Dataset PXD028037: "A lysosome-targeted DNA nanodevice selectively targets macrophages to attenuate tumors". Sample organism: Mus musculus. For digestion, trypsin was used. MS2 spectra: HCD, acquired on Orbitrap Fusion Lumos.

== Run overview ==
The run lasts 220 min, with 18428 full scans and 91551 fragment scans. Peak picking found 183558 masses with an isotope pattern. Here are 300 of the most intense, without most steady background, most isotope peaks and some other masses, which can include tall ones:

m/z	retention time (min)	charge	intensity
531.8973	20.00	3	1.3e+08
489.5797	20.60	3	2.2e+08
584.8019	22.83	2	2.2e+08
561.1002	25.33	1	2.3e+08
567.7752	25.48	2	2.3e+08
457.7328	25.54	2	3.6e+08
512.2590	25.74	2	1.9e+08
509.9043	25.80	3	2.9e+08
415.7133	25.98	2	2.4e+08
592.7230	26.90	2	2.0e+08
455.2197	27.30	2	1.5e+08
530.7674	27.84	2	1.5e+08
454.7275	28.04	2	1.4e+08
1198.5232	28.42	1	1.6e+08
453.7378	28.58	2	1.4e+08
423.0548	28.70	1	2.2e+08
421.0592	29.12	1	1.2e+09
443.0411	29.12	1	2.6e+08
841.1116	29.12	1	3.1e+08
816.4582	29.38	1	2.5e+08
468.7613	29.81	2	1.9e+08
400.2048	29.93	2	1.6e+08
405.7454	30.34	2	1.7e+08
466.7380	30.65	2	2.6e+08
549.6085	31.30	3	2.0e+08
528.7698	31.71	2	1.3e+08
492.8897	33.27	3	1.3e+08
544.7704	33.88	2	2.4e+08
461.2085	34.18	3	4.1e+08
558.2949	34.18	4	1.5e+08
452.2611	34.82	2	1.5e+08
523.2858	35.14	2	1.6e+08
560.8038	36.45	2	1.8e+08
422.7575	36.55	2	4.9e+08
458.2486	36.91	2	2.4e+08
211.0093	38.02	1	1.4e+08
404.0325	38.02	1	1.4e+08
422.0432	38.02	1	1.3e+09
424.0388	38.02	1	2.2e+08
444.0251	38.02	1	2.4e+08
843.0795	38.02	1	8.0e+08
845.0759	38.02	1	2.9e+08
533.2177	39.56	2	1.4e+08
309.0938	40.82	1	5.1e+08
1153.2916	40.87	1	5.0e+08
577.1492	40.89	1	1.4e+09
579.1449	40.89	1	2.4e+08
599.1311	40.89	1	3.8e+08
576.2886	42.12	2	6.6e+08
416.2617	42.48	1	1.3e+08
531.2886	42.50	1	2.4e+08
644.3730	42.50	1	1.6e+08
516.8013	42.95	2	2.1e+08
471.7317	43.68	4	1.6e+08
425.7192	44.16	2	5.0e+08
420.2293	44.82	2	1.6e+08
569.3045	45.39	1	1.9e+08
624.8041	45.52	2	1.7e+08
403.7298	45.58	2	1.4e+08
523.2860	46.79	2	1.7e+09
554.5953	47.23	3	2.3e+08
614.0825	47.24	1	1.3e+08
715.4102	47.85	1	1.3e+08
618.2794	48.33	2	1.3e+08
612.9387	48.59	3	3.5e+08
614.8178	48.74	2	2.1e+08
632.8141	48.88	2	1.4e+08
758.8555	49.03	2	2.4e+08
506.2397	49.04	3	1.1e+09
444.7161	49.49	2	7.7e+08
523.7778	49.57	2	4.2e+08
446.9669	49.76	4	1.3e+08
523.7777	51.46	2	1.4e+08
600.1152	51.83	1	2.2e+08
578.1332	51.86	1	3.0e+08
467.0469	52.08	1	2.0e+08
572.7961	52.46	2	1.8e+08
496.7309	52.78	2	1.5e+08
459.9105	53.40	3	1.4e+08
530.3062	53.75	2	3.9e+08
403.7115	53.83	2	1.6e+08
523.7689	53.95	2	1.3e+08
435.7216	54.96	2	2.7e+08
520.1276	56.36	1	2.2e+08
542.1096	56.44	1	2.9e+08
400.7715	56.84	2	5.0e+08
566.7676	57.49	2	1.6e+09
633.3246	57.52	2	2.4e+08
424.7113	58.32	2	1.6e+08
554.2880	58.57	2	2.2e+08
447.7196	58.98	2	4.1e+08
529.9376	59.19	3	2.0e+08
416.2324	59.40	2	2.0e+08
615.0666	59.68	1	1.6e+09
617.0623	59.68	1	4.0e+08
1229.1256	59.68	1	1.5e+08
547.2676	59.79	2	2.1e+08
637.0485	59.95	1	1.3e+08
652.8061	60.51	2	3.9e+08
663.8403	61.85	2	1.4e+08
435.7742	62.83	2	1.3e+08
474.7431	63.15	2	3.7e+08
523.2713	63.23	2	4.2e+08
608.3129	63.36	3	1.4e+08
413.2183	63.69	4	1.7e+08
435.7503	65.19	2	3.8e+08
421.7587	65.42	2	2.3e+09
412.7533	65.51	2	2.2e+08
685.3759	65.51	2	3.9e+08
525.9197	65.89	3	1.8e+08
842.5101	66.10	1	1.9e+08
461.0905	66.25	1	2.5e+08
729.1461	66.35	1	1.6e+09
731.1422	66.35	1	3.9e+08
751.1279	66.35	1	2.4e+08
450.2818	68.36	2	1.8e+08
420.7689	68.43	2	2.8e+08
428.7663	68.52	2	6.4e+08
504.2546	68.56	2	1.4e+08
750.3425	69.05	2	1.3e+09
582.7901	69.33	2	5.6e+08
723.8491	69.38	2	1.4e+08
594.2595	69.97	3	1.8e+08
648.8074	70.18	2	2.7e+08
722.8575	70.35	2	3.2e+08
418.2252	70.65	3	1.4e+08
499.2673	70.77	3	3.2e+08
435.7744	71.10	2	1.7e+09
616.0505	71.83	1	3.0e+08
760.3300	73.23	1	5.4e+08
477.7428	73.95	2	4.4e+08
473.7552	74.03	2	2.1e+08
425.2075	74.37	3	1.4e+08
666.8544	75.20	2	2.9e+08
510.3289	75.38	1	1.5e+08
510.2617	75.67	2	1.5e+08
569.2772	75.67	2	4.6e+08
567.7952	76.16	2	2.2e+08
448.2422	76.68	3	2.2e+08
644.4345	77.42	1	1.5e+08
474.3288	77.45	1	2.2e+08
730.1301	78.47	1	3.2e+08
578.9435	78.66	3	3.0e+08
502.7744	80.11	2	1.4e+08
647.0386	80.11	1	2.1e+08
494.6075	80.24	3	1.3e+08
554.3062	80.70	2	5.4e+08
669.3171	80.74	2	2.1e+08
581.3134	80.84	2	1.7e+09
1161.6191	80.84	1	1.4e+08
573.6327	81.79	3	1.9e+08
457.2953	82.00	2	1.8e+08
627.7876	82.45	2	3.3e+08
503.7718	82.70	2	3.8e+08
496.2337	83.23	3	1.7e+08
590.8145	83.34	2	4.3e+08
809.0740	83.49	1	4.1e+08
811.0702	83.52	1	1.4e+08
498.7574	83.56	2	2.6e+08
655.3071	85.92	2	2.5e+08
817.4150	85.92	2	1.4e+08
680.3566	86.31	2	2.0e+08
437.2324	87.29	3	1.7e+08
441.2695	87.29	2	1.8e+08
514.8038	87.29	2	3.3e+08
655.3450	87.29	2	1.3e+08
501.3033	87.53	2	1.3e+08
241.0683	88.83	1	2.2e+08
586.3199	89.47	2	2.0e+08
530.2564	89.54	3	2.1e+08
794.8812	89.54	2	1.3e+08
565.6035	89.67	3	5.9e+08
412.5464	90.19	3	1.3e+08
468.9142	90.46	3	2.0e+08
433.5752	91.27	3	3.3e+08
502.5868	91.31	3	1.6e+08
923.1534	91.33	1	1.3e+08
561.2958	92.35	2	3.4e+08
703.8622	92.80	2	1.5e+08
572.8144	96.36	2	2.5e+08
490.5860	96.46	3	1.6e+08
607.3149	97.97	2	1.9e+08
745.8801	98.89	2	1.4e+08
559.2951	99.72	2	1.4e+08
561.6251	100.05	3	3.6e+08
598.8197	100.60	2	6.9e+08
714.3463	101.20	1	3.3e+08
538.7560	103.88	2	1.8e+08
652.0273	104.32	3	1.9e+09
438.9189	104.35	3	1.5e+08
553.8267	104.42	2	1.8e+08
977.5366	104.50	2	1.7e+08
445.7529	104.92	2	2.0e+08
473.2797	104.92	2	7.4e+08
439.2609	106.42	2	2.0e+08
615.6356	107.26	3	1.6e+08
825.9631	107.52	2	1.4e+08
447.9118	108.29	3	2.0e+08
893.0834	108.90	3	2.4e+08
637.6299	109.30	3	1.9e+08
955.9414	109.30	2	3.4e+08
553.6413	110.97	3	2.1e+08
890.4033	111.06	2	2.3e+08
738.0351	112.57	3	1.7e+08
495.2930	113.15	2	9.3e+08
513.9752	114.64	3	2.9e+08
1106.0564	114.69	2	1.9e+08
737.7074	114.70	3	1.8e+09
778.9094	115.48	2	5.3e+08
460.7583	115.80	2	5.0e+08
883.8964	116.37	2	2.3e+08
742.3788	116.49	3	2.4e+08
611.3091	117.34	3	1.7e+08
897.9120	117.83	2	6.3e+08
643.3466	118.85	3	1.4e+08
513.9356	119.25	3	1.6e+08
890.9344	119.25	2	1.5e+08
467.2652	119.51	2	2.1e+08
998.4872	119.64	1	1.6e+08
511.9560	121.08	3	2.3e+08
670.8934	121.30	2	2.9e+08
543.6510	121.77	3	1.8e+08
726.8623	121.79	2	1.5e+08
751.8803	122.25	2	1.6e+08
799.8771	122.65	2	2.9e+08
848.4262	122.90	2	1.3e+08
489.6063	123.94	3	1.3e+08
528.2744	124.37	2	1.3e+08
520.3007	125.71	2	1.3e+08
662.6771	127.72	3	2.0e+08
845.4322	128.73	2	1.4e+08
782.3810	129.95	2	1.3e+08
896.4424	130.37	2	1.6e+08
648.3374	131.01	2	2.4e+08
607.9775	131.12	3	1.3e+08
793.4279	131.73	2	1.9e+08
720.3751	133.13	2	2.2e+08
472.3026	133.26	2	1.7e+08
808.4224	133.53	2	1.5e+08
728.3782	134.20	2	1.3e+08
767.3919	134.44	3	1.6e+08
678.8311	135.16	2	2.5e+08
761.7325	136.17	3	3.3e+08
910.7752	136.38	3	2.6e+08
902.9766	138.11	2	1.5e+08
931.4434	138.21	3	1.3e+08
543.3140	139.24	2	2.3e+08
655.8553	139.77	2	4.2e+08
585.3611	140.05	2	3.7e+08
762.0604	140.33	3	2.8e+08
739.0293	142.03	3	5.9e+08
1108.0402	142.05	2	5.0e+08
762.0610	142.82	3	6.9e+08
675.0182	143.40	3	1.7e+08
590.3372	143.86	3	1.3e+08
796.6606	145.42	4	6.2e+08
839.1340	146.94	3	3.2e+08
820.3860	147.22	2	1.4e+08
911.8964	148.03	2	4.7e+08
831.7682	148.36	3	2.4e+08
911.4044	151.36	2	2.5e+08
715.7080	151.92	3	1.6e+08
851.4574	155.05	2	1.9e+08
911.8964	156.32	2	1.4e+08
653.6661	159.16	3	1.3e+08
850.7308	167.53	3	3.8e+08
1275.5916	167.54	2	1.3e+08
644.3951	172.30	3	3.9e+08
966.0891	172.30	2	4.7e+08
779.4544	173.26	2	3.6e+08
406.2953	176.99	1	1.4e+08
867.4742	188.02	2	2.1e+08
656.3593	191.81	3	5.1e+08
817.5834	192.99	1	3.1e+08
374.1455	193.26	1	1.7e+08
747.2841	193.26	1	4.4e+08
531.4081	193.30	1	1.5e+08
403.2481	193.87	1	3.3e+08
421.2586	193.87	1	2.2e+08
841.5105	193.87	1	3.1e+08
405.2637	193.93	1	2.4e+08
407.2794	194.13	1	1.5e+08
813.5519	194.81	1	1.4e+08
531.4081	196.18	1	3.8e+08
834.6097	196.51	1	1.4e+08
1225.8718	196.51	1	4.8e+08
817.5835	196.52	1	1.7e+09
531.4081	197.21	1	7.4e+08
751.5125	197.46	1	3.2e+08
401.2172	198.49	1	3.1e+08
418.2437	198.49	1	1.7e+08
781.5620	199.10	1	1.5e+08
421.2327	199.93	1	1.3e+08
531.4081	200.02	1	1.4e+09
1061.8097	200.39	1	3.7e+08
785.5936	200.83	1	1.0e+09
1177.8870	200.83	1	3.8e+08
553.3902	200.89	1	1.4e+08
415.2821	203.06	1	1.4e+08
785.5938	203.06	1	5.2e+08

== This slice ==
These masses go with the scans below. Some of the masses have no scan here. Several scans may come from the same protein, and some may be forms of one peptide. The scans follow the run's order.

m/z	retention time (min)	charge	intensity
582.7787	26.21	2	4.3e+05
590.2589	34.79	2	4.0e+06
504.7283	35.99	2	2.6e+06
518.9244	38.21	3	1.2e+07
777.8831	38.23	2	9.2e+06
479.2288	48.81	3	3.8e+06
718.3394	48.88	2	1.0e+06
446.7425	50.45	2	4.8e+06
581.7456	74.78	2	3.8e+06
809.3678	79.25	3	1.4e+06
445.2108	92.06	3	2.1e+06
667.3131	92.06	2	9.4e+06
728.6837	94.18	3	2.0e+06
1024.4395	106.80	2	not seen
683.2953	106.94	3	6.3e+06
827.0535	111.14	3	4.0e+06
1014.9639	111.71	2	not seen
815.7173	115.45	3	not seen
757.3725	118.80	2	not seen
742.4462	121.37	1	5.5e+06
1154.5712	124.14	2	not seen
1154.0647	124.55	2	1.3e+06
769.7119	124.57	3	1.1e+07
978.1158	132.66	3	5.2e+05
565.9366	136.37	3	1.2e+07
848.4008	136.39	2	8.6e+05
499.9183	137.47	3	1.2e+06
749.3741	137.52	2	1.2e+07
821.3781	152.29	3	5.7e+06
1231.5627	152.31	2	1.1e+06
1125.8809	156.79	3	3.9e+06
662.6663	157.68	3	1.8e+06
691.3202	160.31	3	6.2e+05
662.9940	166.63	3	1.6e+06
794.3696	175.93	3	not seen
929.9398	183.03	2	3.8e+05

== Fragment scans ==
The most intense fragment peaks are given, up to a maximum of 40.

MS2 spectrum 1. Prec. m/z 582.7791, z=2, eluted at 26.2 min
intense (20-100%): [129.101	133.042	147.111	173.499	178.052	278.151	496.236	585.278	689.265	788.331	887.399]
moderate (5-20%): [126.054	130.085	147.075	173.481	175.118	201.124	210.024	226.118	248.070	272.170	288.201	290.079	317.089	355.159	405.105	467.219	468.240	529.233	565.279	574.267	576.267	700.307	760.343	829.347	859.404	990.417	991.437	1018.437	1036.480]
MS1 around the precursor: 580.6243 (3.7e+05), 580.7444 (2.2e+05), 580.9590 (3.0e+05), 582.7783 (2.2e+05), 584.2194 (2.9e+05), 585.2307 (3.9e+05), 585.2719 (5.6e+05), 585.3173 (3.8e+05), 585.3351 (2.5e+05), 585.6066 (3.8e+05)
Best hit: RQEDC[Carbamidomethyl]VVMK (confidence 99%)
Protein: Macrophage mannose receptor 1 (Mrc1, Q61830)
Annotated peaks:
ion	m/z
b7	887.40
b6	788.33
y1-H2O	129.10
y2	278.15
y1	147.11
immonium C(cam)	133.04
b5	689.27
b8	1018.44
a7	859.40
b4	529.23
prec-NH3^2+	574.27
internal EDC[Carbamidomethyl]	405.11
y1-NH3	130.09

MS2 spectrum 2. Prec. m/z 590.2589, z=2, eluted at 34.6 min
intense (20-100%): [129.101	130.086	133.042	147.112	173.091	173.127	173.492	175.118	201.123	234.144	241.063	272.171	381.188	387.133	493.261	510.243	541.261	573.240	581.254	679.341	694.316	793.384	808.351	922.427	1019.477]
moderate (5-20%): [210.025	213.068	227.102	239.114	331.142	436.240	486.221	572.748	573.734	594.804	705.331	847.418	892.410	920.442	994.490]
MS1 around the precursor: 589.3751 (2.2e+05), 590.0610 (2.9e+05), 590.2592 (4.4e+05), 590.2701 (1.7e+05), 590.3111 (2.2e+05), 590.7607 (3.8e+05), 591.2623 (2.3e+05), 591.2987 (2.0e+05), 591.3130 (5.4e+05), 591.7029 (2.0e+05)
Best hit: C[Carbamidomethyl]PENWGTTSK (confidence 99%)
Protein: Macrophage mannose receptor 1 (Mrc1, Q61830)
Annotated peaks:
ion	m/z
y9^2+	510.24
y1-H2O	129.10
y5	493.26
y1	147.11
prec-H2O^2+	581.25
y8	922.43
y6	679.34
y7	793.38
b3	387.13
y2	234.14
a1	133.04
y9	1019.48
y1-NH3	130.09
y4	436.24
Likely co-fragmented peptide: HTAAPTDPTDGP, 2+, precursor 590.27. Ions: y2 173.09, b2 239.11, b4 381.19, y5 486.22, b7 694.32, b9 892.41

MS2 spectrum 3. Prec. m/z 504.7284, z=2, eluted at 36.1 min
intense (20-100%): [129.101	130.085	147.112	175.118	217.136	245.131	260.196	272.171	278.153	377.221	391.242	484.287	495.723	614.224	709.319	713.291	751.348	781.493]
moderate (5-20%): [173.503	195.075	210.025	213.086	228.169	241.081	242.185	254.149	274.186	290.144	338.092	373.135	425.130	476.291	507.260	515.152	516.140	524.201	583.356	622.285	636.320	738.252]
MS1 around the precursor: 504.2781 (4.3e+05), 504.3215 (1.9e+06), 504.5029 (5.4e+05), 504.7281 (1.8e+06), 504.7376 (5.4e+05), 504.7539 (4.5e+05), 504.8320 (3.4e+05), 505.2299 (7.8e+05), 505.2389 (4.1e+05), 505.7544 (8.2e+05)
Relative to scan 1, the neutral mass is about 156.10 Da lighter. The peaks in common include that scan's y1 and y2. Moved by the same mass: that scan's b4 to 373.14 (b3 here).
Best hit: QEDC[Carbamidomethyl]VVMK (confidence 99%)
Protein: Macrophage mannose receptor 1 (Mrc1, Q61830)
Annotated peaks:
ion	m/z
y1-H2O	129.10
y1	147.11
y2	278.15
prec-H2O^2+	495.72
y3	377.22
y6	751.35
b6-H2O	713.29
y1-NH3	130.09
b5-H2O	614.22
b2-NH3	241.08
y5	636.32
b3	373.14
y4	476.29
b4-NH3	516.14
b4-H2O	515.15

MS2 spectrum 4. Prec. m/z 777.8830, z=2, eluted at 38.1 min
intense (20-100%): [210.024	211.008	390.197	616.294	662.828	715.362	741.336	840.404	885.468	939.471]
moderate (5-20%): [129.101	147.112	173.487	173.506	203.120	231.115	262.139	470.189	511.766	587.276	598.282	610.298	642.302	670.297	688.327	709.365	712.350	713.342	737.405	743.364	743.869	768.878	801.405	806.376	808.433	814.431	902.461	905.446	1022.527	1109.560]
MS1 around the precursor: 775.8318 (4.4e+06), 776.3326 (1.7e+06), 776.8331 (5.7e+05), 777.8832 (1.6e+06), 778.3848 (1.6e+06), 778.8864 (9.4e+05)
Best hit: MVSQSHAVVPEGADK (confidence 99%)
Protein: Macrophage mannose receptor 1 (Mrc1, Q61830)
Annotated peaks:
ion	m/z
y6	616.29
b9	939.47
b8	840.40
y13^2+	662.83
y9	885.47
b7	741.34
y7	715.36
y4	390.20
a2	203.12
y8	814.43
y10	1022.53
internal PEGAD	470.19
y2	262.14
y11	1109.56
b6	670.30
b2	231.12
y1	147.11
prec-H2O^2+	768.88
y1-H2O	129.10
a7	713.34
y10^2+	511.77
y6-H2O	598.28
a6	642.30

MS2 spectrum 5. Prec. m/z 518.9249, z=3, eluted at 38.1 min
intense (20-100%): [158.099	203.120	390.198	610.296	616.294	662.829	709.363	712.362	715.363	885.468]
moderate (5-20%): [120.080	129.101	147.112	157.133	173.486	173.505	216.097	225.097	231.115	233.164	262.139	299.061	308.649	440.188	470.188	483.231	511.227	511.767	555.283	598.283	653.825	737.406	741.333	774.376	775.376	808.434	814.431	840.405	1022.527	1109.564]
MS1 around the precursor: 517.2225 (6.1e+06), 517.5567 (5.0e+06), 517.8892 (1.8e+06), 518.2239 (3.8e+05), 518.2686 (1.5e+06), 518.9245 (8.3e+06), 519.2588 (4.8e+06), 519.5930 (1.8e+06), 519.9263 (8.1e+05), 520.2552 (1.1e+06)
The same neutral mass as scan 4, at another charge and at about the same time. Recurring here: scan 4's y6, y7, y8, y9, y10, y10^2+, y11 and y13^2+.
Best hit: MVSQSHAVVPEGADK (confidence 99%)
Protein: Macrophage mannose receptor 1 (Mrc1, Q61830)
Annotated peaks:
ion	m/z
a2	203.12
y6	616.29
y13^2+	662.83
y9	885.47
y14^2+	712.36
y7	715.36
y4	390.20
y8	814.43
b2	231.12
y11^2+	555.28
y2	262.14
internal PEGAD	470.19
y10^2+	511.77
y1	147.11
y1-H2O	129.10
y6^2+	308.65
internal SQSH	440.19
b8	840.41
y11	1109.56
y10	1022.53
y6-H2O	598.28
y13-H2O^2+	653.83
internal SQ	216.10
internal SH	225.10
b7	741.33

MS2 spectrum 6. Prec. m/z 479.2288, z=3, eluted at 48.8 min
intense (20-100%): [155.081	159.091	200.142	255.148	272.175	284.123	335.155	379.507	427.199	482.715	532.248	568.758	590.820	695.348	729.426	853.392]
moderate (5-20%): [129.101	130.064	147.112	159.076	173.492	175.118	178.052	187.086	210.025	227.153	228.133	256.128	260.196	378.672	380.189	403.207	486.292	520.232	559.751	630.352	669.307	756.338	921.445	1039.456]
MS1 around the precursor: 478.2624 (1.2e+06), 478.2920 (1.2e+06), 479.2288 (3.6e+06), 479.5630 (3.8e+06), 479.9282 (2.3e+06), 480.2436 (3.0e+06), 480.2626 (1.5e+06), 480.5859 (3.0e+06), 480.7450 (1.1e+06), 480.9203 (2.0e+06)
Best hit: WLPGEPSHENNR (confidence 99%)
Protein: Macrophage mannose receptor 1 (Mrc1, Q61830)
Annotated peaks:
ion	m/z
y7	853.39
y10^2+	568.76
a2	272.18
y7^2+	427.20
internal PGE	284.12
internal PG	155.08
y10^3+	379.51
y4	532.25
y5^2+	335.16
y8-H2O^2+	482.72
immonium W	159.09
y9^2+	520.23
y6	756.34
y9	1039.46
y5	669.31
y3	403.21
y6^2+	378.67
y1	175.12
y10-H2O^2+	559.75

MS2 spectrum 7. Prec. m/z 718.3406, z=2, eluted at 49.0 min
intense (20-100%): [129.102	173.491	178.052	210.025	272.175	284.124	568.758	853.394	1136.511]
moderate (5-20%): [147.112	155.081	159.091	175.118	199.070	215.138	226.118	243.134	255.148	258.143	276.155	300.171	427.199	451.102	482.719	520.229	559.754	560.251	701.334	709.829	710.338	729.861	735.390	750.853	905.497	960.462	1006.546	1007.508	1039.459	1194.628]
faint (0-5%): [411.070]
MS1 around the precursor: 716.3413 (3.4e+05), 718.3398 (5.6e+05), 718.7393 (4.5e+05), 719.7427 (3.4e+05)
Same neutral mass as scan 6, at another charge and at about the same time. Recurring here: that scan's y1, y7, y7^2+, y9, y9^2+ and y10^2+.
Best hit: WLPGEPSHENNR (confidence 90%)
Protein: Macrophage mannose receptor 1 (Mrc1, Q61830)
Annotated peaks:
ion	m/z
y10^2+	568.76
y7	853.39
y10	1136.51
a2	272.18
internal PGE	284.12
y7^2+	427.20
y1	175.12
internal PG	155.08
y9	1039.46
y9^2+	520.23
y8-H2O^2+	482.72
y10-NH3^2+	560.25
b2	300.17
y10-H2O^2+	559.75
prec-NH3^2+	709.83
immonium W	159.09

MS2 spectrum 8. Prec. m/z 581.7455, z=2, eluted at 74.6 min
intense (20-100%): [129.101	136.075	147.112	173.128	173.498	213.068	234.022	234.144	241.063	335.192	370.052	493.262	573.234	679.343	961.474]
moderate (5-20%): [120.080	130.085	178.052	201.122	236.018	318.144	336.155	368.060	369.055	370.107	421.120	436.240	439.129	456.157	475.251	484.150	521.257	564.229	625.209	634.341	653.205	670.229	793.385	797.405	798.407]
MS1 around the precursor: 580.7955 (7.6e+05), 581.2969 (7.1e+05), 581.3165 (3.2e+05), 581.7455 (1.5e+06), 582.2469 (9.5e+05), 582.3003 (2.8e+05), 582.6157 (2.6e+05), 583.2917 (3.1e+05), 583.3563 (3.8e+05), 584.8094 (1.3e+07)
Relative to scan 2, this peptide measures about 17.03 Da lighter. Shared peaks include that scan's y1, y2, y4, y5, y6 and y7. Shifted by that mass: scan 2's b3 to 370.11.
Best hit: C[Pyro-carbamidomethyl]PENWGTTSK (confidence 75%)
Protein: Macrophage mannose receptor 1 (Mrc1, Q61830), if the peptide is right
Annotated peaks:
ion	m/z
y5	493.26
prec-NH3^2+	573.23
y6	679.34
b2	241.06
a2	213.07
y2	234.14
y1-H2O	129.10
y3	335.19
y1	147.11
b5	670.23
y5-H2O	475.25
a4	456.16
b4	484.15
y4	436.24
b3	370.11
y7	793.39
b5-NH3	653.21
y1-NH3	130.09

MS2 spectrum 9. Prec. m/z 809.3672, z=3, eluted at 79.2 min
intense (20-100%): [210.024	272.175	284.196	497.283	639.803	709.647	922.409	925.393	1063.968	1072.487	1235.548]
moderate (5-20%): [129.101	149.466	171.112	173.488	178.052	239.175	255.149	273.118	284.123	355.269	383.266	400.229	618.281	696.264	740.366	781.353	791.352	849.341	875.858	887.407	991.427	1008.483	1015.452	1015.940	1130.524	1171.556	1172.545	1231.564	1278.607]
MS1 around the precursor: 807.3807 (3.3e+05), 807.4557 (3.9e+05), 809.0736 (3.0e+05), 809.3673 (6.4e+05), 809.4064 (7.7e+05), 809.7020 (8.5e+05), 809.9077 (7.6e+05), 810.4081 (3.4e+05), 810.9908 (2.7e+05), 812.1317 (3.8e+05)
Relative to scan 7, this peptide measures about 990.41 Da heavier. Moved by the same mass, divided by the ion's charge: that scan's y7^2+ to 922.41 (y15^2+ here), y9^2+ to 1015.45 (y17^2+ here), y10^2+ to 1063.97 (y18^2+ here).
Best hit: WLPGEPSHEN[Deamidated]NRQEDC[Carbamidomethyl]VVMK (confidence 60%)
Protein: Macrophage mannose receptor 1 (Mrc1, Q61830), if the peptide is right
Annotated peaks:
ion	m/z
y18^3+	709.65
y18^2+	1063.97
a2	272.18
y15^2+	922.41
y10^2+	639.80
internal PGE	284.12
y17^2+	1015.45
y10	1278.61
y8-NH3	991.43
y1-H2O	129.10

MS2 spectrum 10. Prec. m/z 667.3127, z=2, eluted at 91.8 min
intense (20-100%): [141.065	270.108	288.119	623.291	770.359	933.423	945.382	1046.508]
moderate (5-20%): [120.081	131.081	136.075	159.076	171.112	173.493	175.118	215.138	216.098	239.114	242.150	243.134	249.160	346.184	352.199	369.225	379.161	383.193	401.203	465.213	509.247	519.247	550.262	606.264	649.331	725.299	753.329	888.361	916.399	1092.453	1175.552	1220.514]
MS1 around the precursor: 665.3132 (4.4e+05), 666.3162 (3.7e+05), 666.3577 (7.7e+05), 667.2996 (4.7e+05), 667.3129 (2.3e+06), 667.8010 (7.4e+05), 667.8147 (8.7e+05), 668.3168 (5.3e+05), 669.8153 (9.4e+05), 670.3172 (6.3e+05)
Best hit: GTELYFNYGNR (confidence 99%)
Protein: Macrophage mannose receptor 1 (Mrc1, Q61830)
Annotated peaks:
ion	m/z
y6	770.36
y7	933.42
b3-H2O	270.11
y5	623.29
b3	288.12
y8	1046.51
b2-H2O	141.07
immonium Y	136.08
y4	509.25
b2	159.08
y1	175.12
y3	346.18
immonium F	120.08
b4	401.20
internal EL	243.13
internal EL-CO	215.14
a2	131.08
y9	1175.55
y7-NH3	916.40
y6-NH3	753.33
b4-H2O	383.19
y5-NH3	606.26
Likely co-fragmented peptide: IGAFGYMEC[Carbamidomethyl]SAK, 2+, precursor 667.30. Ions: b2 171.11, b3 242.15, y4 465.21, y6 725.30, y7 888.36, y8 945.38, y9 1092.45, y11 1220.51

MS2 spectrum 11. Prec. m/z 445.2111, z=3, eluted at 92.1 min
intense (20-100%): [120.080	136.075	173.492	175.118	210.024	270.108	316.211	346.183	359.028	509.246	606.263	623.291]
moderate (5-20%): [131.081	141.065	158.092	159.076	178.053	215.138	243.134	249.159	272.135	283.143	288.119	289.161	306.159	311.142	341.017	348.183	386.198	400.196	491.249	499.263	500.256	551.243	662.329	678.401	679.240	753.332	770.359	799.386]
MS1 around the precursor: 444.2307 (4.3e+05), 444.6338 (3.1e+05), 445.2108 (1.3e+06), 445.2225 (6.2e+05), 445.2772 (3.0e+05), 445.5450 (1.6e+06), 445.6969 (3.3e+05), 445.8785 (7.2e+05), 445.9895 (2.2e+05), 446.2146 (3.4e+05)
The same neutral mass as scan 10, at another charge and at about the same time. The peaks in common include scan 10's b2, b3, y1, y3, y4, y5 and y6.
Best hit: GTELYFNYGNR (confidence 99%)
Protein: Macrophage mannose receptor 1 (Mrc1, Q61830)
Annotated peaks:
ion	m/z
immonium Y	136.08
immonium F	120.08
y3	346.18
y5-NH3	606.26
y4	509.25
y1	175.12
y5	623.29
b3-H2O	270.11
internal EL-CO	215.14
y6	770.36
y6-NH3	753.33
b2-H2O	141.07
b3	288.12
a2	131.08
y2	289.16
b2	159.08
internal EL	243.13
y2-NH3	272.14
y1-NH3	158.09
Likely co-fragmented peptide: NRLDYHISVQNMMR, 4+, precursor 444.97. Ions: y2 306.16, b4 499.26, y4 551.24, b5 662.33, b6 799.39

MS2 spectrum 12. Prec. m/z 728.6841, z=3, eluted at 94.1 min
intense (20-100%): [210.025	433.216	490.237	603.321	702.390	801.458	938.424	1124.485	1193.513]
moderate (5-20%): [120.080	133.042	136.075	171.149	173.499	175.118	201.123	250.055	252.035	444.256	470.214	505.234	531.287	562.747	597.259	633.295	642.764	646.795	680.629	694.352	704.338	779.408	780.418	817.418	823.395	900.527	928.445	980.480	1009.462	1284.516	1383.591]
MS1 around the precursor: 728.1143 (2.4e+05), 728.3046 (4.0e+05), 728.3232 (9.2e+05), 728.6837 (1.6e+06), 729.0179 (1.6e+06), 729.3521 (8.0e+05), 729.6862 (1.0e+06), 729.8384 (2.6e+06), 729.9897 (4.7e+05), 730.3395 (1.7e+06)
Best hit: RSSLSYEDADC[Carbamidomethyl]VVVIGGNSR (confidence 99%)
Protein: Macrophage mannose receptor 1 (Mrc1, Q61830)
Annotated peaks:
ion	m/z
y5	490.24
y6	603.32
y7	702.39
y8	801.46
b10	1124.49
y4	433.22
b8	938.42
b7	823.40
b11	1284.52
b6	694.35
b11^2+	642.76
b12	1383.59
internal SL	201.12
y9	900.53
b10^2+	562.75
immonium C(cam)	133.04
b9^2+	505.23
b9	1009.46
b5	531.29
y1	175.12
immonium Y	136.08
b4	444.26

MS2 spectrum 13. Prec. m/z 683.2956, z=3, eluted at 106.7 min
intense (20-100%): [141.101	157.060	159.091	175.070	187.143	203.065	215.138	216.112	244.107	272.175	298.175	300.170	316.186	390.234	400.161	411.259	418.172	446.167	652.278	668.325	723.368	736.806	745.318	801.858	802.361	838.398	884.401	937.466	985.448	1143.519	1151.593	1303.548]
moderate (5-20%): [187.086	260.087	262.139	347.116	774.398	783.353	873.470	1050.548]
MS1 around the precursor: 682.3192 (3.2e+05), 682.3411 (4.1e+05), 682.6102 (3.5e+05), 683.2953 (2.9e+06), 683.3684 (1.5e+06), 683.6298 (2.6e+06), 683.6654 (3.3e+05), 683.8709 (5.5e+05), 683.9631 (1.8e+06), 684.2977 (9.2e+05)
Best hit: SDGWLWC[Carbamidomethyl]GTTTDYDKDK (confidence 99%)
Protein: Macrophage mannose receptor 1 (Mrc1, Q61830)
Annotated peaks:
ion	m/z
immonium W	159.09
y10	1143.52
internal GW	244.11
b2	203.07
y11^2+	652.28
a4	418.17
y13^2+ iso1	802.36
a2	175.07
y13^2+	801.86
y12-NH3^2+	736.81
y11	1303.55
internal WL	300.17
internal WL-CO	272.18
y5	668.33
y7	884.40
y8	985.45
internal GW-CO	216.11
y3	390.23
b4	446.17
b3	260.09
y6	783.35
internal WC[Carbamidomethyl]	347.12
y2	262.14
Likely co-fragmented peptide: TLTIVDTGIGM[Oxidation]TK, 2+, precursor 683.37. Ions: b2 215.14, b3 316.19, y7 723.37, y8 838.40, y9 937.47, y10 1050.55, y11 1151.59

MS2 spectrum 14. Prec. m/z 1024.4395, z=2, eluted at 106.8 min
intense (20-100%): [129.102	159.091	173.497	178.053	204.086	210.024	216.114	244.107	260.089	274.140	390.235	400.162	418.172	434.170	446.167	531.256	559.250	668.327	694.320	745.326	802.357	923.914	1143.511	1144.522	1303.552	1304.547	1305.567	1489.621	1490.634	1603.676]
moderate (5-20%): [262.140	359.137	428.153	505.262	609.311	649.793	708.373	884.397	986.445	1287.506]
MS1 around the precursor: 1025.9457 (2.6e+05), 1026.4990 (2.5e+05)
Same neutral mass as scan 13, in a different charge state and at about the same time. The peaks in common include scan 13's b3, b4, y2, y3, y5, y7, y10 and y11.
Best hit: SDGWLWC[Carbamidomethyl]GTTTDYDKDK (confidence 99%)
Protein: Macrophage mannose receptor 1 (Mrc1, Q61830)
Annotated peaks:
ion	m/z
a4	418.17
immonium W	159.09
b4	446.17
b5	559.25
y10	1143.51
y11	1303.55
y5	668.33
b6	745.33
a5	531.26
y3	390.24
b3	260.09
y12	1489.62
y1-H2O	129.10
y2	262.14
y4	505.26
internal DGW	359.14
b4-H2O	428.15
y7	884.40

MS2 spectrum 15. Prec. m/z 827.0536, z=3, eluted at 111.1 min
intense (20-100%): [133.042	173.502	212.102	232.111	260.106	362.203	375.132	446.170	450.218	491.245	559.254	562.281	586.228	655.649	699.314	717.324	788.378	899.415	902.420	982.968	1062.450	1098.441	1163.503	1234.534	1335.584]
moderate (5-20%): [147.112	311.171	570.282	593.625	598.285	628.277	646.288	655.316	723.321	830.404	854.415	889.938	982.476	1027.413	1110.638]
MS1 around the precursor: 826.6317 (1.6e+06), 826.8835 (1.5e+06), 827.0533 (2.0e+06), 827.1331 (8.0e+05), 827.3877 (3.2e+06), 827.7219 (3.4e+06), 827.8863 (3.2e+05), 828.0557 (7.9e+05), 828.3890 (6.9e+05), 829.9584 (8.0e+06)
Best hit: C[Carbamidomethyl]VDALSAISVQTATC[Carbamidomethyl]NPEAESQK (confidence 99%)
Protein: Macrophage mannose receptor 1 (Mrc1, Q61830)
Annotated peaks:
ion	m/z
y7	788.38
a2	232.11
y10	1163.50
y3	362.20
y8	902.42
y9	1062.45
b3	375.13
b4	446.17
b7	717.32
y11	1234.53
b2	260.11
b7-H2O	699.31
y5	562.28
y12	1335.58
b5	559.25
internal NP	212.10
a1	133.04
y4	491.25
b8	830.40
b6	646.29
y1	147.11
y13-H2O^2+	723.32
b6-H2O	628.28

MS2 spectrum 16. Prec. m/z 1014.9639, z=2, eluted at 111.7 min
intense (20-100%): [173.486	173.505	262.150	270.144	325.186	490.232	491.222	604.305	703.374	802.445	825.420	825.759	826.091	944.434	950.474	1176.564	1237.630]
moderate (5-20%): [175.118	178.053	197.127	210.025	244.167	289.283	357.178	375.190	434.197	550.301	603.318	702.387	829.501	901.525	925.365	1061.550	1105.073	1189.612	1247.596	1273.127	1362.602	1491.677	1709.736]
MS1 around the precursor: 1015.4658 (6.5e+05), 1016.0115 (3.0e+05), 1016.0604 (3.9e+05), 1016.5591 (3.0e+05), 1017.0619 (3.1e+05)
Best hit: SSLSYEDADC[Carbamidomethyl]VVVIGGN[Deamidated]SR (confidence 99%)
Protein: Macrophage mannose receptor 1 (Mrc1, Q61830)
Annotated peaks:
ion	m/z
y5	491.22
y2	262.15
y6	604.31
y7	703.37
y8	802.45
y11	1176.56
b3-H2O	270.14
y10	1061.55
b4-H2O	357.18
y14	1491.68
y9	901.53
y12	1247.60
y1	175.12
b4	375.19
y4	434.20

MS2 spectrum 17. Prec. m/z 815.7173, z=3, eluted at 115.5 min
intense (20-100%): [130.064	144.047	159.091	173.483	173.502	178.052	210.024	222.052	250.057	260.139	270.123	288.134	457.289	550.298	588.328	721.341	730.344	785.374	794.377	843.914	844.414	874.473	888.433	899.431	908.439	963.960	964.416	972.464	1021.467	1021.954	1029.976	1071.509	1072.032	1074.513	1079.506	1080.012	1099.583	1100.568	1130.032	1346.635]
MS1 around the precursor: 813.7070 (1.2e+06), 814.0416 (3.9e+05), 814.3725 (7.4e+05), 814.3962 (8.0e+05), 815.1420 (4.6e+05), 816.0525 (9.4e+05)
Best hit: WTVDEQVQFTHWNADMPGRK (confidence 99%)
Protein: Macrophage mannose receptor 1 (Mrc1, Q61830)
Annotated peaks:
ion	m/z
y18^2+ iso1	1080.01
immonium W	159.09
y17^2+	1029.98
y18^2+	1079.51
y5	588.33
y14^2+ iso1	844.41
y15-NH3^2+	899.43
y14^2+	843.91
y4	457.29
b2-H2O	270.12
y8	888.43
y19^2+	1130.03
y13^2+	794.38
y16^2+	972.46
y9	1074.51
b2	288.13
y17-NH3^2+	1021.47
y12-H2O^2+	721.34
a2	260.14
y13-H2O^2+	785.37
y12^2+	730.34

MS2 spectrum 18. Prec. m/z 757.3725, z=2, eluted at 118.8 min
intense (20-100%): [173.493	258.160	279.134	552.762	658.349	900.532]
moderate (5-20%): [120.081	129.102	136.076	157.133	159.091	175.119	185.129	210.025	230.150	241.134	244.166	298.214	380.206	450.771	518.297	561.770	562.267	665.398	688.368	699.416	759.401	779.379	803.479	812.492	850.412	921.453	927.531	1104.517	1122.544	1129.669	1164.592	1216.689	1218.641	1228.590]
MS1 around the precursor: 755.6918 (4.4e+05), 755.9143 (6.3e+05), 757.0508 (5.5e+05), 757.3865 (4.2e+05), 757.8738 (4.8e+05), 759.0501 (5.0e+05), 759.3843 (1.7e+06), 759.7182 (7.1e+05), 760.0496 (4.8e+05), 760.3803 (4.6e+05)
Best hit: WVSDSQIM[Oxidation]SVAFK (confidence 60%)
Protein: Macrophage mannose receptor 1 (Mrc1, Q61830), if the peptide is right
Annotated peaks:
ion	m/z
a2	258.16
y1-H2O	129.10
y11	1228.59
y11-CH4SO	1164.59
immonium F	120.08
immonium W	159.09
y10-H2O^2+	562.27

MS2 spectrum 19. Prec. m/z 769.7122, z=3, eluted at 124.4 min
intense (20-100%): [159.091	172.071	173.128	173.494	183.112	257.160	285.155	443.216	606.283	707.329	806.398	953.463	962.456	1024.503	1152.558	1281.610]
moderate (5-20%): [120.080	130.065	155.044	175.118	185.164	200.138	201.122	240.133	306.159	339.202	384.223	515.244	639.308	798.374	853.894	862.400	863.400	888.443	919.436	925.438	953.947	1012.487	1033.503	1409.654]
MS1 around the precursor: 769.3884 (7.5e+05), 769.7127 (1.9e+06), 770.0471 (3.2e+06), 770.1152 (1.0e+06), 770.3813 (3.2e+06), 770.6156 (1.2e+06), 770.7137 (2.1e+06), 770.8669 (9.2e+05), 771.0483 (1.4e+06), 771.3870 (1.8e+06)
Best hit: GNLVSIENAQEQAFVTYHMR (confidence 99%)
Protein: Macrophage mannose receptor 1 (Mrc1, Q61830)
Annotated peaks:
ion	m/z
b2	172.07
b3	285.16
y5	707.33
y7	953.46
y6	806.40
y8	1024.50
a3	257.16
internal SI-CO	173.13
y16^2+	962.46
internal SI-H2O	183.11
y9	1152.56
y3	443.22
y4	606.28
y10	1281.61
y2	306.16
internal SI	201.12
y14^2+	862.40
y11	1409.65
y14-NH3^2+	853.89
b2-NH3	155.04
b4	384.22
y1	175.12
y16-NH3^2+	953.95
immonium F	120.08

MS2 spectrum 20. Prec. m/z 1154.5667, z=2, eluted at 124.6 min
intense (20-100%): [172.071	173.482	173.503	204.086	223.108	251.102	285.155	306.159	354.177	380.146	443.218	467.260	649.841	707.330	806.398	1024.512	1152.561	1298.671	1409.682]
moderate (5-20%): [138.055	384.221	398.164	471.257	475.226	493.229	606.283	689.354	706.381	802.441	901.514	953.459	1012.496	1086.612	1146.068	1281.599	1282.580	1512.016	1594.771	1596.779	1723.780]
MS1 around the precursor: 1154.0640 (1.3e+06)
Best hit: GNLVSIENAQEQAFVTYHMR selected as M+1 (confidence 99%)
Protein: Macrophage mannose receptor 1 (Mrc1, Q61830)
Annotated peaks:
ion	m/z
b3	285.16
y5	707.33
y6	806.40
y3	443.22
b2	172.07
y9	1152.56
y8	1024.51
y2	306.16
y11	1409.68
y7	953.46
y4	606.28
b4	384.22
y14	1723.78
y10	1281.60
b5	471.26

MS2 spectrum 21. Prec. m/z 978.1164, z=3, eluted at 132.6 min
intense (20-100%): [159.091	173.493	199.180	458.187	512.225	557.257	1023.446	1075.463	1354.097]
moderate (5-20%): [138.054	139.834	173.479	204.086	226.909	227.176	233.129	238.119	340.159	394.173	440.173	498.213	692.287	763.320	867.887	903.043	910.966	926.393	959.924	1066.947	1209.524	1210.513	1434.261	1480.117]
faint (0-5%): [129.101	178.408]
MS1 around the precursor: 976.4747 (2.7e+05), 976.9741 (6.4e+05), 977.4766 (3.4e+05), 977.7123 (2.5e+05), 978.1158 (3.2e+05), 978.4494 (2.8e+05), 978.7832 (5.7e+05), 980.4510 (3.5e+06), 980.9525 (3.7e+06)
Best hit: IIPSASDVPTGC[Carbamidomethyl]PNQWWPYAGHC[Carbamidomethyl]YR (confidence 90%)
Protein: Macrophage mannose receptor 1 (Mrc1, Q61830)
Annotated peaks:
ion	m/z
y8	1023.45
y17^2+	1075.46
a2	199.18
y8^2+	512.23
internal PSASDV	557.26
internal PSASD	458.19
immonium W	159.09
y5	692.29
y9	1209.52
y17-NH3^2+	1066.95
y6	763.32
y13^2+	867.89
y7	926.39
internal PNQ	340.16
y3	498.21
b2	227.18

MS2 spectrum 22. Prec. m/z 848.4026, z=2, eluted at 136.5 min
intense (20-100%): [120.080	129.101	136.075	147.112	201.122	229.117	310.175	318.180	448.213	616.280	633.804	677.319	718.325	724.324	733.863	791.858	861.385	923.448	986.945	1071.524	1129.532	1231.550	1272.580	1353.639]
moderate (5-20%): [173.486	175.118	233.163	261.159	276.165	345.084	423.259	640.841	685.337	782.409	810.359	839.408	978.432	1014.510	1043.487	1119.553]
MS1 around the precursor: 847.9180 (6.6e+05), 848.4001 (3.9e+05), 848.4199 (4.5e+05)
Best hit: LFGFC[Carbamidomethyl]PLHFEGSER (confidence 99%)
Protein: Macrophage mannose receptor 1 (Mrc1, Q61830)
Annotated peaks:
ion	m/z
y9	1071.52
y12^2+	718.33
y6	724.32
y7	861.39
y10	1231.55
y13^2+	791.86
y10^2+	616.28
y4	448.21
b3	318.18
immonium F	120.08
b2	261.16
y1	175.12
a2	233.16
b9	1119.55
Likely co-fragmented peptide: DLISHDELFSDIYK, 2+, precursor 847.92. Ions: y1 147.11, b2 229.12, y2 310.18, y3 423.26, b7 810.36, b8 923.45, y8 1014.51, y9 1129.53, b11 1272.58

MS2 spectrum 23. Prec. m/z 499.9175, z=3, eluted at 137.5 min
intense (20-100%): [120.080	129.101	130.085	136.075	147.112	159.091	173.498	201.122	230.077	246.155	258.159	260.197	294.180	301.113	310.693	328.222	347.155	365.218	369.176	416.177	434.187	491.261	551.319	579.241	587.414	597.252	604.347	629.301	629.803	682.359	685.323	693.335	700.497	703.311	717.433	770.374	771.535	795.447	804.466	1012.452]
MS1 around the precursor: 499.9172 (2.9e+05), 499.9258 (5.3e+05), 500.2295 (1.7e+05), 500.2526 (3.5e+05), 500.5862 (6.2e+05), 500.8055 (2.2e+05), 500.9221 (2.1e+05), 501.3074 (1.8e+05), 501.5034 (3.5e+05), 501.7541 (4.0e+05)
Best hit: WVSDSQIMSVAFK (confidence 99%)
Protein: Macrophage mannose receptor 1 (Mrc1, Q61830)
Annotated peaks:
ion	m/z
y5	551.32
y6	682.36
y1	147.11
y3	365.22
immonium F	120.08
y2	294.18
y1-H2O	129.10
y7	795.45
a2	258.16
y1-NH3	130.09
immonium W	159.09
b6	703.31

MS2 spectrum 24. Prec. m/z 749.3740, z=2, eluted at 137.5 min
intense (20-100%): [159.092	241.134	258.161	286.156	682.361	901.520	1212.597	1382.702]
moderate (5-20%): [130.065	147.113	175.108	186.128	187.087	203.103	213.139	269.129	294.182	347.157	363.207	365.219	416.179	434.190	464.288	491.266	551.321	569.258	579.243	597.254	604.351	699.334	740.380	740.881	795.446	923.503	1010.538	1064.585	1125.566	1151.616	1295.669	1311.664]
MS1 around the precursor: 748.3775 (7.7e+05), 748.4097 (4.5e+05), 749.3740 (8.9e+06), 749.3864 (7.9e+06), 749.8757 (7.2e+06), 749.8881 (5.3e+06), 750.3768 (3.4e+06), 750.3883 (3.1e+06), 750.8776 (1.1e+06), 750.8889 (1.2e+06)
The same neutral mass as scan 23, in a different charge state and at about the same time. Recurring here: that scan's y1, y2, y3, y5, y6 and y7.
Best hit: WVSDSQIMSVAFK (confidence 99%)
Protein: Macrophage mannose receptor 1 (Mrc1, Q61830)
Annotated peaks:
ion	m/z
a2	258.16
y11	1212.60
immonium W	159.09
b2	286.16
y6	682.36
y7	795.45
y5	551.32
y9	1010.54
y3	365.22
y10	1125.57
y2	294.18
y1	147.11
y12	1311.66
y4	464.29
y8	923.50

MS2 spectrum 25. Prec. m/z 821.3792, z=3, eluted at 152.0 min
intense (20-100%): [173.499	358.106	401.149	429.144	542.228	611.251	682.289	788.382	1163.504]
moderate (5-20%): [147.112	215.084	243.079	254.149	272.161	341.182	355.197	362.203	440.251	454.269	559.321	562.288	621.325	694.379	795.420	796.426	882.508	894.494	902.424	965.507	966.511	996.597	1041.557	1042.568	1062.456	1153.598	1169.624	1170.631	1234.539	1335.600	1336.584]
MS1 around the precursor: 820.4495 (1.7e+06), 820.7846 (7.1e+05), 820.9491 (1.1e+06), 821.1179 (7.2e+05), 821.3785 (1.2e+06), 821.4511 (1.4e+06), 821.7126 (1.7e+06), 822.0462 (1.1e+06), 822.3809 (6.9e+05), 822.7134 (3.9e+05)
Compared with scan 15, the neutral mass is about 17.02 Da lighter. The peaks in common include scan 15's y3, y5, y7, y8, y9, y10, y11 and y12. Moved by the same mass: scan 15's b2 to 243.08, b3 to 358.11, b4 to 429.14, b5 to 542.23.
Best hit: C[Pyro-carbamidomethyl]VDALSAISVQTATC[Carbamidomethyl]NPEAESQK (confidence 75%)
Protein: Macrophage mannose receptor 1 (Mrc1, Q61830), if the peptide is right
Annotated peaks:
ion	m/z
b4	429.14
b3	358.11
y7	788.38
b5	542.23
a4	401.15
y10	1163.50
b6-H2O	611.25
b7-H2O	682.29
internal ALS	272.16
y3	362.20
y9	1062.46
y8	902.42
y12	1335.60
b2	243.08
y11	1234.54
y5	562.29
a2	215.08
internal ALS-H2O	254.15
y1	147.11

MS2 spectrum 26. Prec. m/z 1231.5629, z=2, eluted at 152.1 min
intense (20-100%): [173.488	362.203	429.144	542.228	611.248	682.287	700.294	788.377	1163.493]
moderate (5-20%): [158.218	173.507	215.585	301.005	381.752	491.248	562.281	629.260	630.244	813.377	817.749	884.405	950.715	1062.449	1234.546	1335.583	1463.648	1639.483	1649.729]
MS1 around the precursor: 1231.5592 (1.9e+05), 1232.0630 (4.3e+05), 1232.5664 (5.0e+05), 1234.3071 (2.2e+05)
Compared with scan 15, the neutral mass is about 17.03 Da lighter. Shared peaks include that scan's y3, y4, y5, y7, y9, y10, y11 and y12. Shifted by that mass: scan 15's b4 to 429.14, b5 to 542.23, b6 to 629.26, b7 to 700.29, b8 to 813.38.
Best hit: C[Pyro-carbamidomethyl]VDALSAISVQTATC[Carbamidomethyl]NPEAESQK (confidence 70%)
Protein: Macrophage mannose receptor 1 (Mrc1, Q61830), if the peptide is right
Annotated peaks:
ion	m/z
b7-H2O	682.29
b4	429.14
b5	542.23
b6-H2O	611.25
y7	788.38
y3	362.20
b7	700.29
y10	1163.49
b8	813.38
y5	562.28
y12	1335.58
y11	1234.55
b6	629.26
y9	1062.45
y13	1463.65
y4	491.25
y15	1649.73
y8-H2O	884.41

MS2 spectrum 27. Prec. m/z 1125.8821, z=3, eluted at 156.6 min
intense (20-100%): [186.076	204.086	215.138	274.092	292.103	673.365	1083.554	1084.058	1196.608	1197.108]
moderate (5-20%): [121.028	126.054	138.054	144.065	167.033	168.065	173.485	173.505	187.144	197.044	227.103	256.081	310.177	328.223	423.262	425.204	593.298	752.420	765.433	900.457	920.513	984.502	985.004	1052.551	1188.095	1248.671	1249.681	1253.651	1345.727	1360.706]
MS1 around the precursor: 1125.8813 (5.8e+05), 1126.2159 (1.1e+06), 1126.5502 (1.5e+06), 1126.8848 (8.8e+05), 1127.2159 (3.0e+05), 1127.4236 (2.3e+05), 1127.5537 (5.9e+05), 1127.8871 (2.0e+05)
Best hit: unknown

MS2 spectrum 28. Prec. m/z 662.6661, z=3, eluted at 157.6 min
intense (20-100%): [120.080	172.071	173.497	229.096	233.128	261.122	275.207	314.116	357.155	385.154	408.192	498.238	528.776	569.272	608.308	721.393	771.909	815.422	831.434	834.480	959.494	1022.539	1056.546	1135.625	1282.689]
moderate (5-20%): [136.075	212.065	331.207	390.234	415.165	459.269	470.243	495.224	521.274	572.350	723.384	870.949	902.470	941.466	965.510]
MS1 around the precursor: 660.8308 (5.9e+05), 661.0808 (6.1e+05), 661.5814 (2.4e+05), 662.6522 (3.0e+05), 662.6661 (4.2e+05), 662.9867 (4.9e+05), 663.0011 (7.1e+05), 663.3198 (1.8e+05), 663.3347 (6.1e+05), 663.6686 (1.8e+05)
Best hit: NGGQSPYFIGMLISMDKK (confidence 99%)
Protein: Macrophage mannose receptor 1 (Mrc1, Q61830)
Annotated peaks:
ion	m/z
y9	1022.54
y13^2+	771.91
y5	608.31
y6	721.39
b2	172.07
y10	1135.63
y14^2+	815.42
y7	834.48
y2	275.21
immonium F	120.08
internal PYF	408.19
y11	1282.69
internal PY-CO	233.13
b4	357.16
b3	229.10
internal PY	261.12
immonium Y	136.08
internal SPYF	495.22
b3-NH3	212.07
y8	965.51
y4	521.27
y15-NH3^2+	870.95
y12^2+	723.38
y3	390.23

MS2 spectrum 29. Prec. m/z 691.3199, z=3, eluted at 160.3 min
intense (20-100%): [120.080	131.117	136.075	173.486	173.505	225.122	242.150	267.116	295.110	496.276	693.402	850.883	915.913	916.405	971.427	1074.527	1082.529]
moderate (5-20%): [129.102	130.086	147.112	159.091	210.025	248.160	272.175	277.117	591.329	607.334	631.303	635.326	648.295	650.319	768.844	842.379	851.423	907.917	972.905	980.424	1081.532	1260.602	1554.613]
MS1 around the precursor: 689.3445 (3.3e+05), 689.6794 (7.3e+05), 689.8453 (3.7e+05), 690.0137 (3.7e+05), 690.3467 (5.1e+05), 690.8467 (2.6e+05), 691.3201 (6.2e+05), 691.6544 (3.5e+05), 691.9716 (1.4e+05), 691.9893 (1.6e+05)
Best hit: IQMYFEWSDGTPVTFTK + a sodium ion in place of a proton (+21.982 Da) (site open) (confidence 40%)
Protein: Macrophage mannose receptor 1 (Mrc1, Q61830), if the peptide is right
Annotated peaks:
ion	m/z
b2	242.15
y15^2+	915.91
immonium F	120.08
immonium Y	136.08
y16-NH3^2+	971.43
b2-NH3	225.12
y4	496.28
y10	1074.53
y1	147.11
y13^2+	768.84
immonium W	159.09
b7-H2O	980.42
y11	1260.60
y1-H2O	129.10
y2	248.16
y1-NH3	130.09

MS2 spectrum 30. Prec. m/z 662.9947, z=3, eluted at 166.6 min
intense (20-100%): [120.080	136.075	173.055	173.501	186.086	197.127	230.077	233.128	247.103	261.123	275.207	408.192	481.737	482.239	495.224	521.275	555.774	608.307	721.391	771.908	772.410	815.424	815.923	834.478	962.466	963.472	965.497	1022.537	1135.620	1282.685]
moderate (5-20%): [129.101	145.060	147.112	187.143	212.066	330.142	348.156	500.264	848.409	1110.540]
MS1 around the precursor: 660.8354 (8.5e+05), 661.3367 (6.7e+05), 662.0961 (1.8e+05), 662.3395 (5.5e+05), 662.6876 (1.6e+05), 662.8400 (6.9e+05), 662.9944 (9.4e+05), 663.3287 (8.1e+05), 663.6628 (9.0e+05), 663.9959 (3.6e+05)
Against scan 28, this peptide measures about 0.99 Da heavier. Recurring here: scan 28's y5, y6, y7, y9, y10, y11, y13^2+ and y14^2+. Moved by the same mass: scan 28's b2 to 173.06, b3 to 230.08.
Best hit: N[Deamidated]GGQSPYFIGMLISMDKK (confidence 99%)
Protein: Macrophage mannose receptor 1 (Mrc1, Q61830)
Annotated peaks:
ion	m/z
y9	1022.54
y5	608.31
immonium F	120.08
y6	721.39
y13^2+ iso1	772.41
y14^2+ iso1	815.92
b2	173.06
y13^2+	771.91
y10	1135.62
y14^2+	815.42
internal PY	261.12
internal PYF	408.19
y2	275.21
b3	230.08
internal PY-CO	233.13
y7	834.48
internal GQ	186.09
y11	1282.69
immonium Y	136.08
internal SPYF	495.22
y4	521.28
b3-H2O	212.07
a2	145.06
y1-H2O	129.10
y1	147.11
internal SPY	348.16
internal GGQS	330.14

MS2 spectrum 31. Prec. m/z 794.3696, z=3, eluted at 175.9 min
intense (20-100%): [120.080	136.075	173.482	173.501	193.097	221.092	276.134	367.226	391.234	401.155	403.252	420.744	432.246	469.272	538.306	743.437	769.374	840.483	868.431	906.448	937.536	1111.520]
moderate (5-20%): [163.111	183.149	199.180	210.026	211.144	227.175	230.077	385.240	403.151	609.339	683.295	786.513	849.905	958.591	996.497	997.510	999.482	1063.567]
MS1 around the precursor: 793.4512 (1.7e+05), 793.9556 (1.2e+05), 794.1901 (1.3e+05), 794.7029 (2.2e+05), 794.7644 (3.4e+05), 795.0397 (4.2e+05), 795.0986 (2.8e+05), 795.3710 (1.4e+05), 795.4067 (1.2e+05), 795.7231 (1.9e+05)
Best hit: GYEAMYSLLGNAN[Deamidated]GAVC[Carbamidomethyl]AFPFK (confidence 90%)
Protein: Macrophage mannose receptor 1 (Mrc1, Q61830)
Annotated peaks:
ion	m/z
y3	391.23
immonium F	120.08
a2	193.10
y6	769.37
y17-H2O^2+	906.45
immonium Y	136.08
y10	1111.52
y7	868.43
b2	221.09
y4	538.31
y9	996.50
y5	609.34

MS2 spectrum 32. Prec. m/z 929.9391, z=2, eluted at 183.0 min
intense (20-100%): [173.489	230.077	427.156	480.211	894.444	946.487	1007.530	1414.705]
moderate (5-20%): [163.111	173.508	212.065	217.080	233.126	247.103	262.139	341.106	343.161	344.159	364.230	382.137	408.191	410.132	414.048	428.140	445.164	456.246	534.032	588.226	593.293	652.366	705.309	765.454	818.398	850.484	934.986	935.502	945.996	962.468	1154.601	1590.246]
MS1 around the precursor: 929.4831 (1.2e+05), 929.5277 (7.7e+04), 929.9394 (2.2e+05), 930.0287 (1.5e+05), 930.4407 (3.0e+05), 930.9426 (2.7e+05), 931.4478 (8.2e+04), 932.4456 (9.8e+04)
Against scan 30, the neutral mass is about 128.10 Da lighter. Shared peaks include that scan's b3. Moved by the same mass: scan 30's y5 to 480.21 (y4 here), y6 to 593.29 (y5 here), y9 to 894.44 (y8 here), y10 to 1007.53 (y9 here), y11 to 1154.60 (y10 here).
Best hit: N[Deamidated]GGQSPYFIGMLISMDK (confidence 90%)
Protein: Macrophage mannose receptor 1 (Mrc1, Q61830)
Annotated peaks:
ion	m/z
y8	894.44
y4	480.21
y12	1414.71
b3	230.08
y9	1007.53
b5-H2O	427.16
internal PYF	408.19
y10	1154.60
y5	593.29
b5-NH3	428.14
b5	445.16
y2	262.14
b4-NH3	341.11
b3-H2O	212.07

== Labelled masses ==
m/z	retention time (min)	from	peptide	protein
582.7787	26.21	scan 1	RQEDC[Carbamidomethyl]VVMK	Mrc1
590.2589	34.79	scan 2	C[Carbamidomethyl]PENWGTTSK	Mrc1
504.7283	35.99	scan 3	QEDC[Carbamidomethyl]VVMK	Mrc1
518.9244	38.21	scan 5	MVSQSHAVVPEGADK	Mrc1
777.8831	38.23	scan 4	MVSQSHAVVPEGADK	Mrc1
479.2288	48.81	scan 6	WLPGEPSHENNR	Mrc1
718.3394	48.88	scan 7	WLPGEPSHENNR	Mrc1
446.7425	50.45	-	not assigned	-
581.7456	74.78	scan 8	C[Pyro-carbamidomethyl]PENWGTTSK (uncertain)	Mrc1, if the peptide is right
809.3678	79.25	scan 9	WLPGEPSHEN[Deamidated]NRQEDC[Carbamidomethyl]VVMK (uncertain)	Mrc1, if the peptide is right
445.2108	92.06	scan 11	GTELYFNYGNR	Mrc1
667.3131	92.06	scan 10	GTELYFNYGNR	Mrc1
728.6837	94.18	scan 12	RSSLSYEDADC[Carbamidomethyl]VVVIGGNSR	Mrc1
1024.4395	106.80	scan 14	SDGWLWC[Carbamidomethyl]GTTTDYDKDK	Mrc1
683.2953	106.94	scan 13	SDGWLWC[Carbamidomethyl]GTTTDYDKDK	Mrc1
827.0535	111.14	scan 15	C[Carbamidomethyl]VDALSAISVQTATC[Carbamidomethyl]NPEAESQK	Mrc1
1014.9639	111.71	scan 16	SSLSYEDADC[Carbamidomethyl]VVVIGGN[Deamidated]SR	Mrc1
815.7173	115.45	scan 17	WTVDEQVQFTHWNADMPGRK	Mrc1
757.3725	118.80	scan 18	WVSDSQIM[Oxidation]SVAFK (uncertain)	Mrc1, if the peptide is right
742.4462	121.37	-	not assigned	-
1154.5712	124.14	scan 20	GNLVSIENAQEQAFVTYHMR selected as M+1	Mrc1
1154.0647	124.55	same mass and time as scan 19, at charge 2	GNLVSIENAQEQAFVTYHMR	Mrc1
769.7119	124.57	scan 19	GNLVSIENAQEQAFVTYHMR	Mrc1
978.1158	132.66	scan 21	IIPSASDVPTGC[Carbamidomethyl]PNQWWPYAGHC[Carbamidomethyl]YR	Mrc1
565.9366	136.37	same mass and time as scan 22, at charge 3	LFGFC[Carbamidomethyl]PLHFEGSER	Mrc1
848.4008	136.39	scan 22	LFGFC[Carbamidomethyl]PLHFEGSER	Mrc1
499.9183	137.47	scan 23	WVSDSQIMSVAFK	Mrc1
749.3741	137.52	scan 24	WVSDSQIMSVAFK	Mrc1
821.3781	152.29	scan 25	C[Pyro-carbamidomethyl]VDALSAISVQTATC[Carbamidomethyl]NPEAESQK (uncertain)	Mrc1, if the peptide is right
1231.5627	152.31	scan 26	C[Pyro-carbamidomethyl]VDALSAISVQTATC[Carbamidomethyl]NPEAESQK (uncertain)	Mrc1, if the peptide is right
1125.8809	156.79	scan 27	not assigned	-
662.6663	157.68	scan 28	NGGQSPYFIGMLISMDKK	Mrc1
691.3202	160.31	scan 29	IQMYFEWSDGTPVTFTK, carrying a sodium ion in place of a proton (+21.982 Da) at an undetermined site (only a guess)	Mrc1, if the peptide is right
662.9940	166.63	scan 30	N[Deamidated]GGQSPYFIGMLISMDKK	Mrc1
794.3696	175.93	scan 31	GYEAMYSLLGNAN[Deamidated]GAVC[Carbamidomethyl]AFPFK	Mrc1
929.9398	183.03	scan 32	N[Deamidated]GGQSPYFIGMLISMDK	Mrc1

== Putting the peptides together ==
- Scans 1, 2, 3, 4, 5, 6, 7, 10, 11, 12, 13, 14, 15, 16, 17, 19, 20, 21, 22, 23, 24, 28, 30, 31 and 32: 18 peptides of Macrophage mannose receptor 1 (Mrc1, Q61830). These scans cover residues 35-57, 60-72, 112-122, 152-173, 188-218, 351-375, 448-467, 488-502, 578-597, 646-655, 854-871, 981-1000 and 1041-1060 of its 1456 residues. Scans 8, 9, 18, 25, 26 and 29 may belong here too.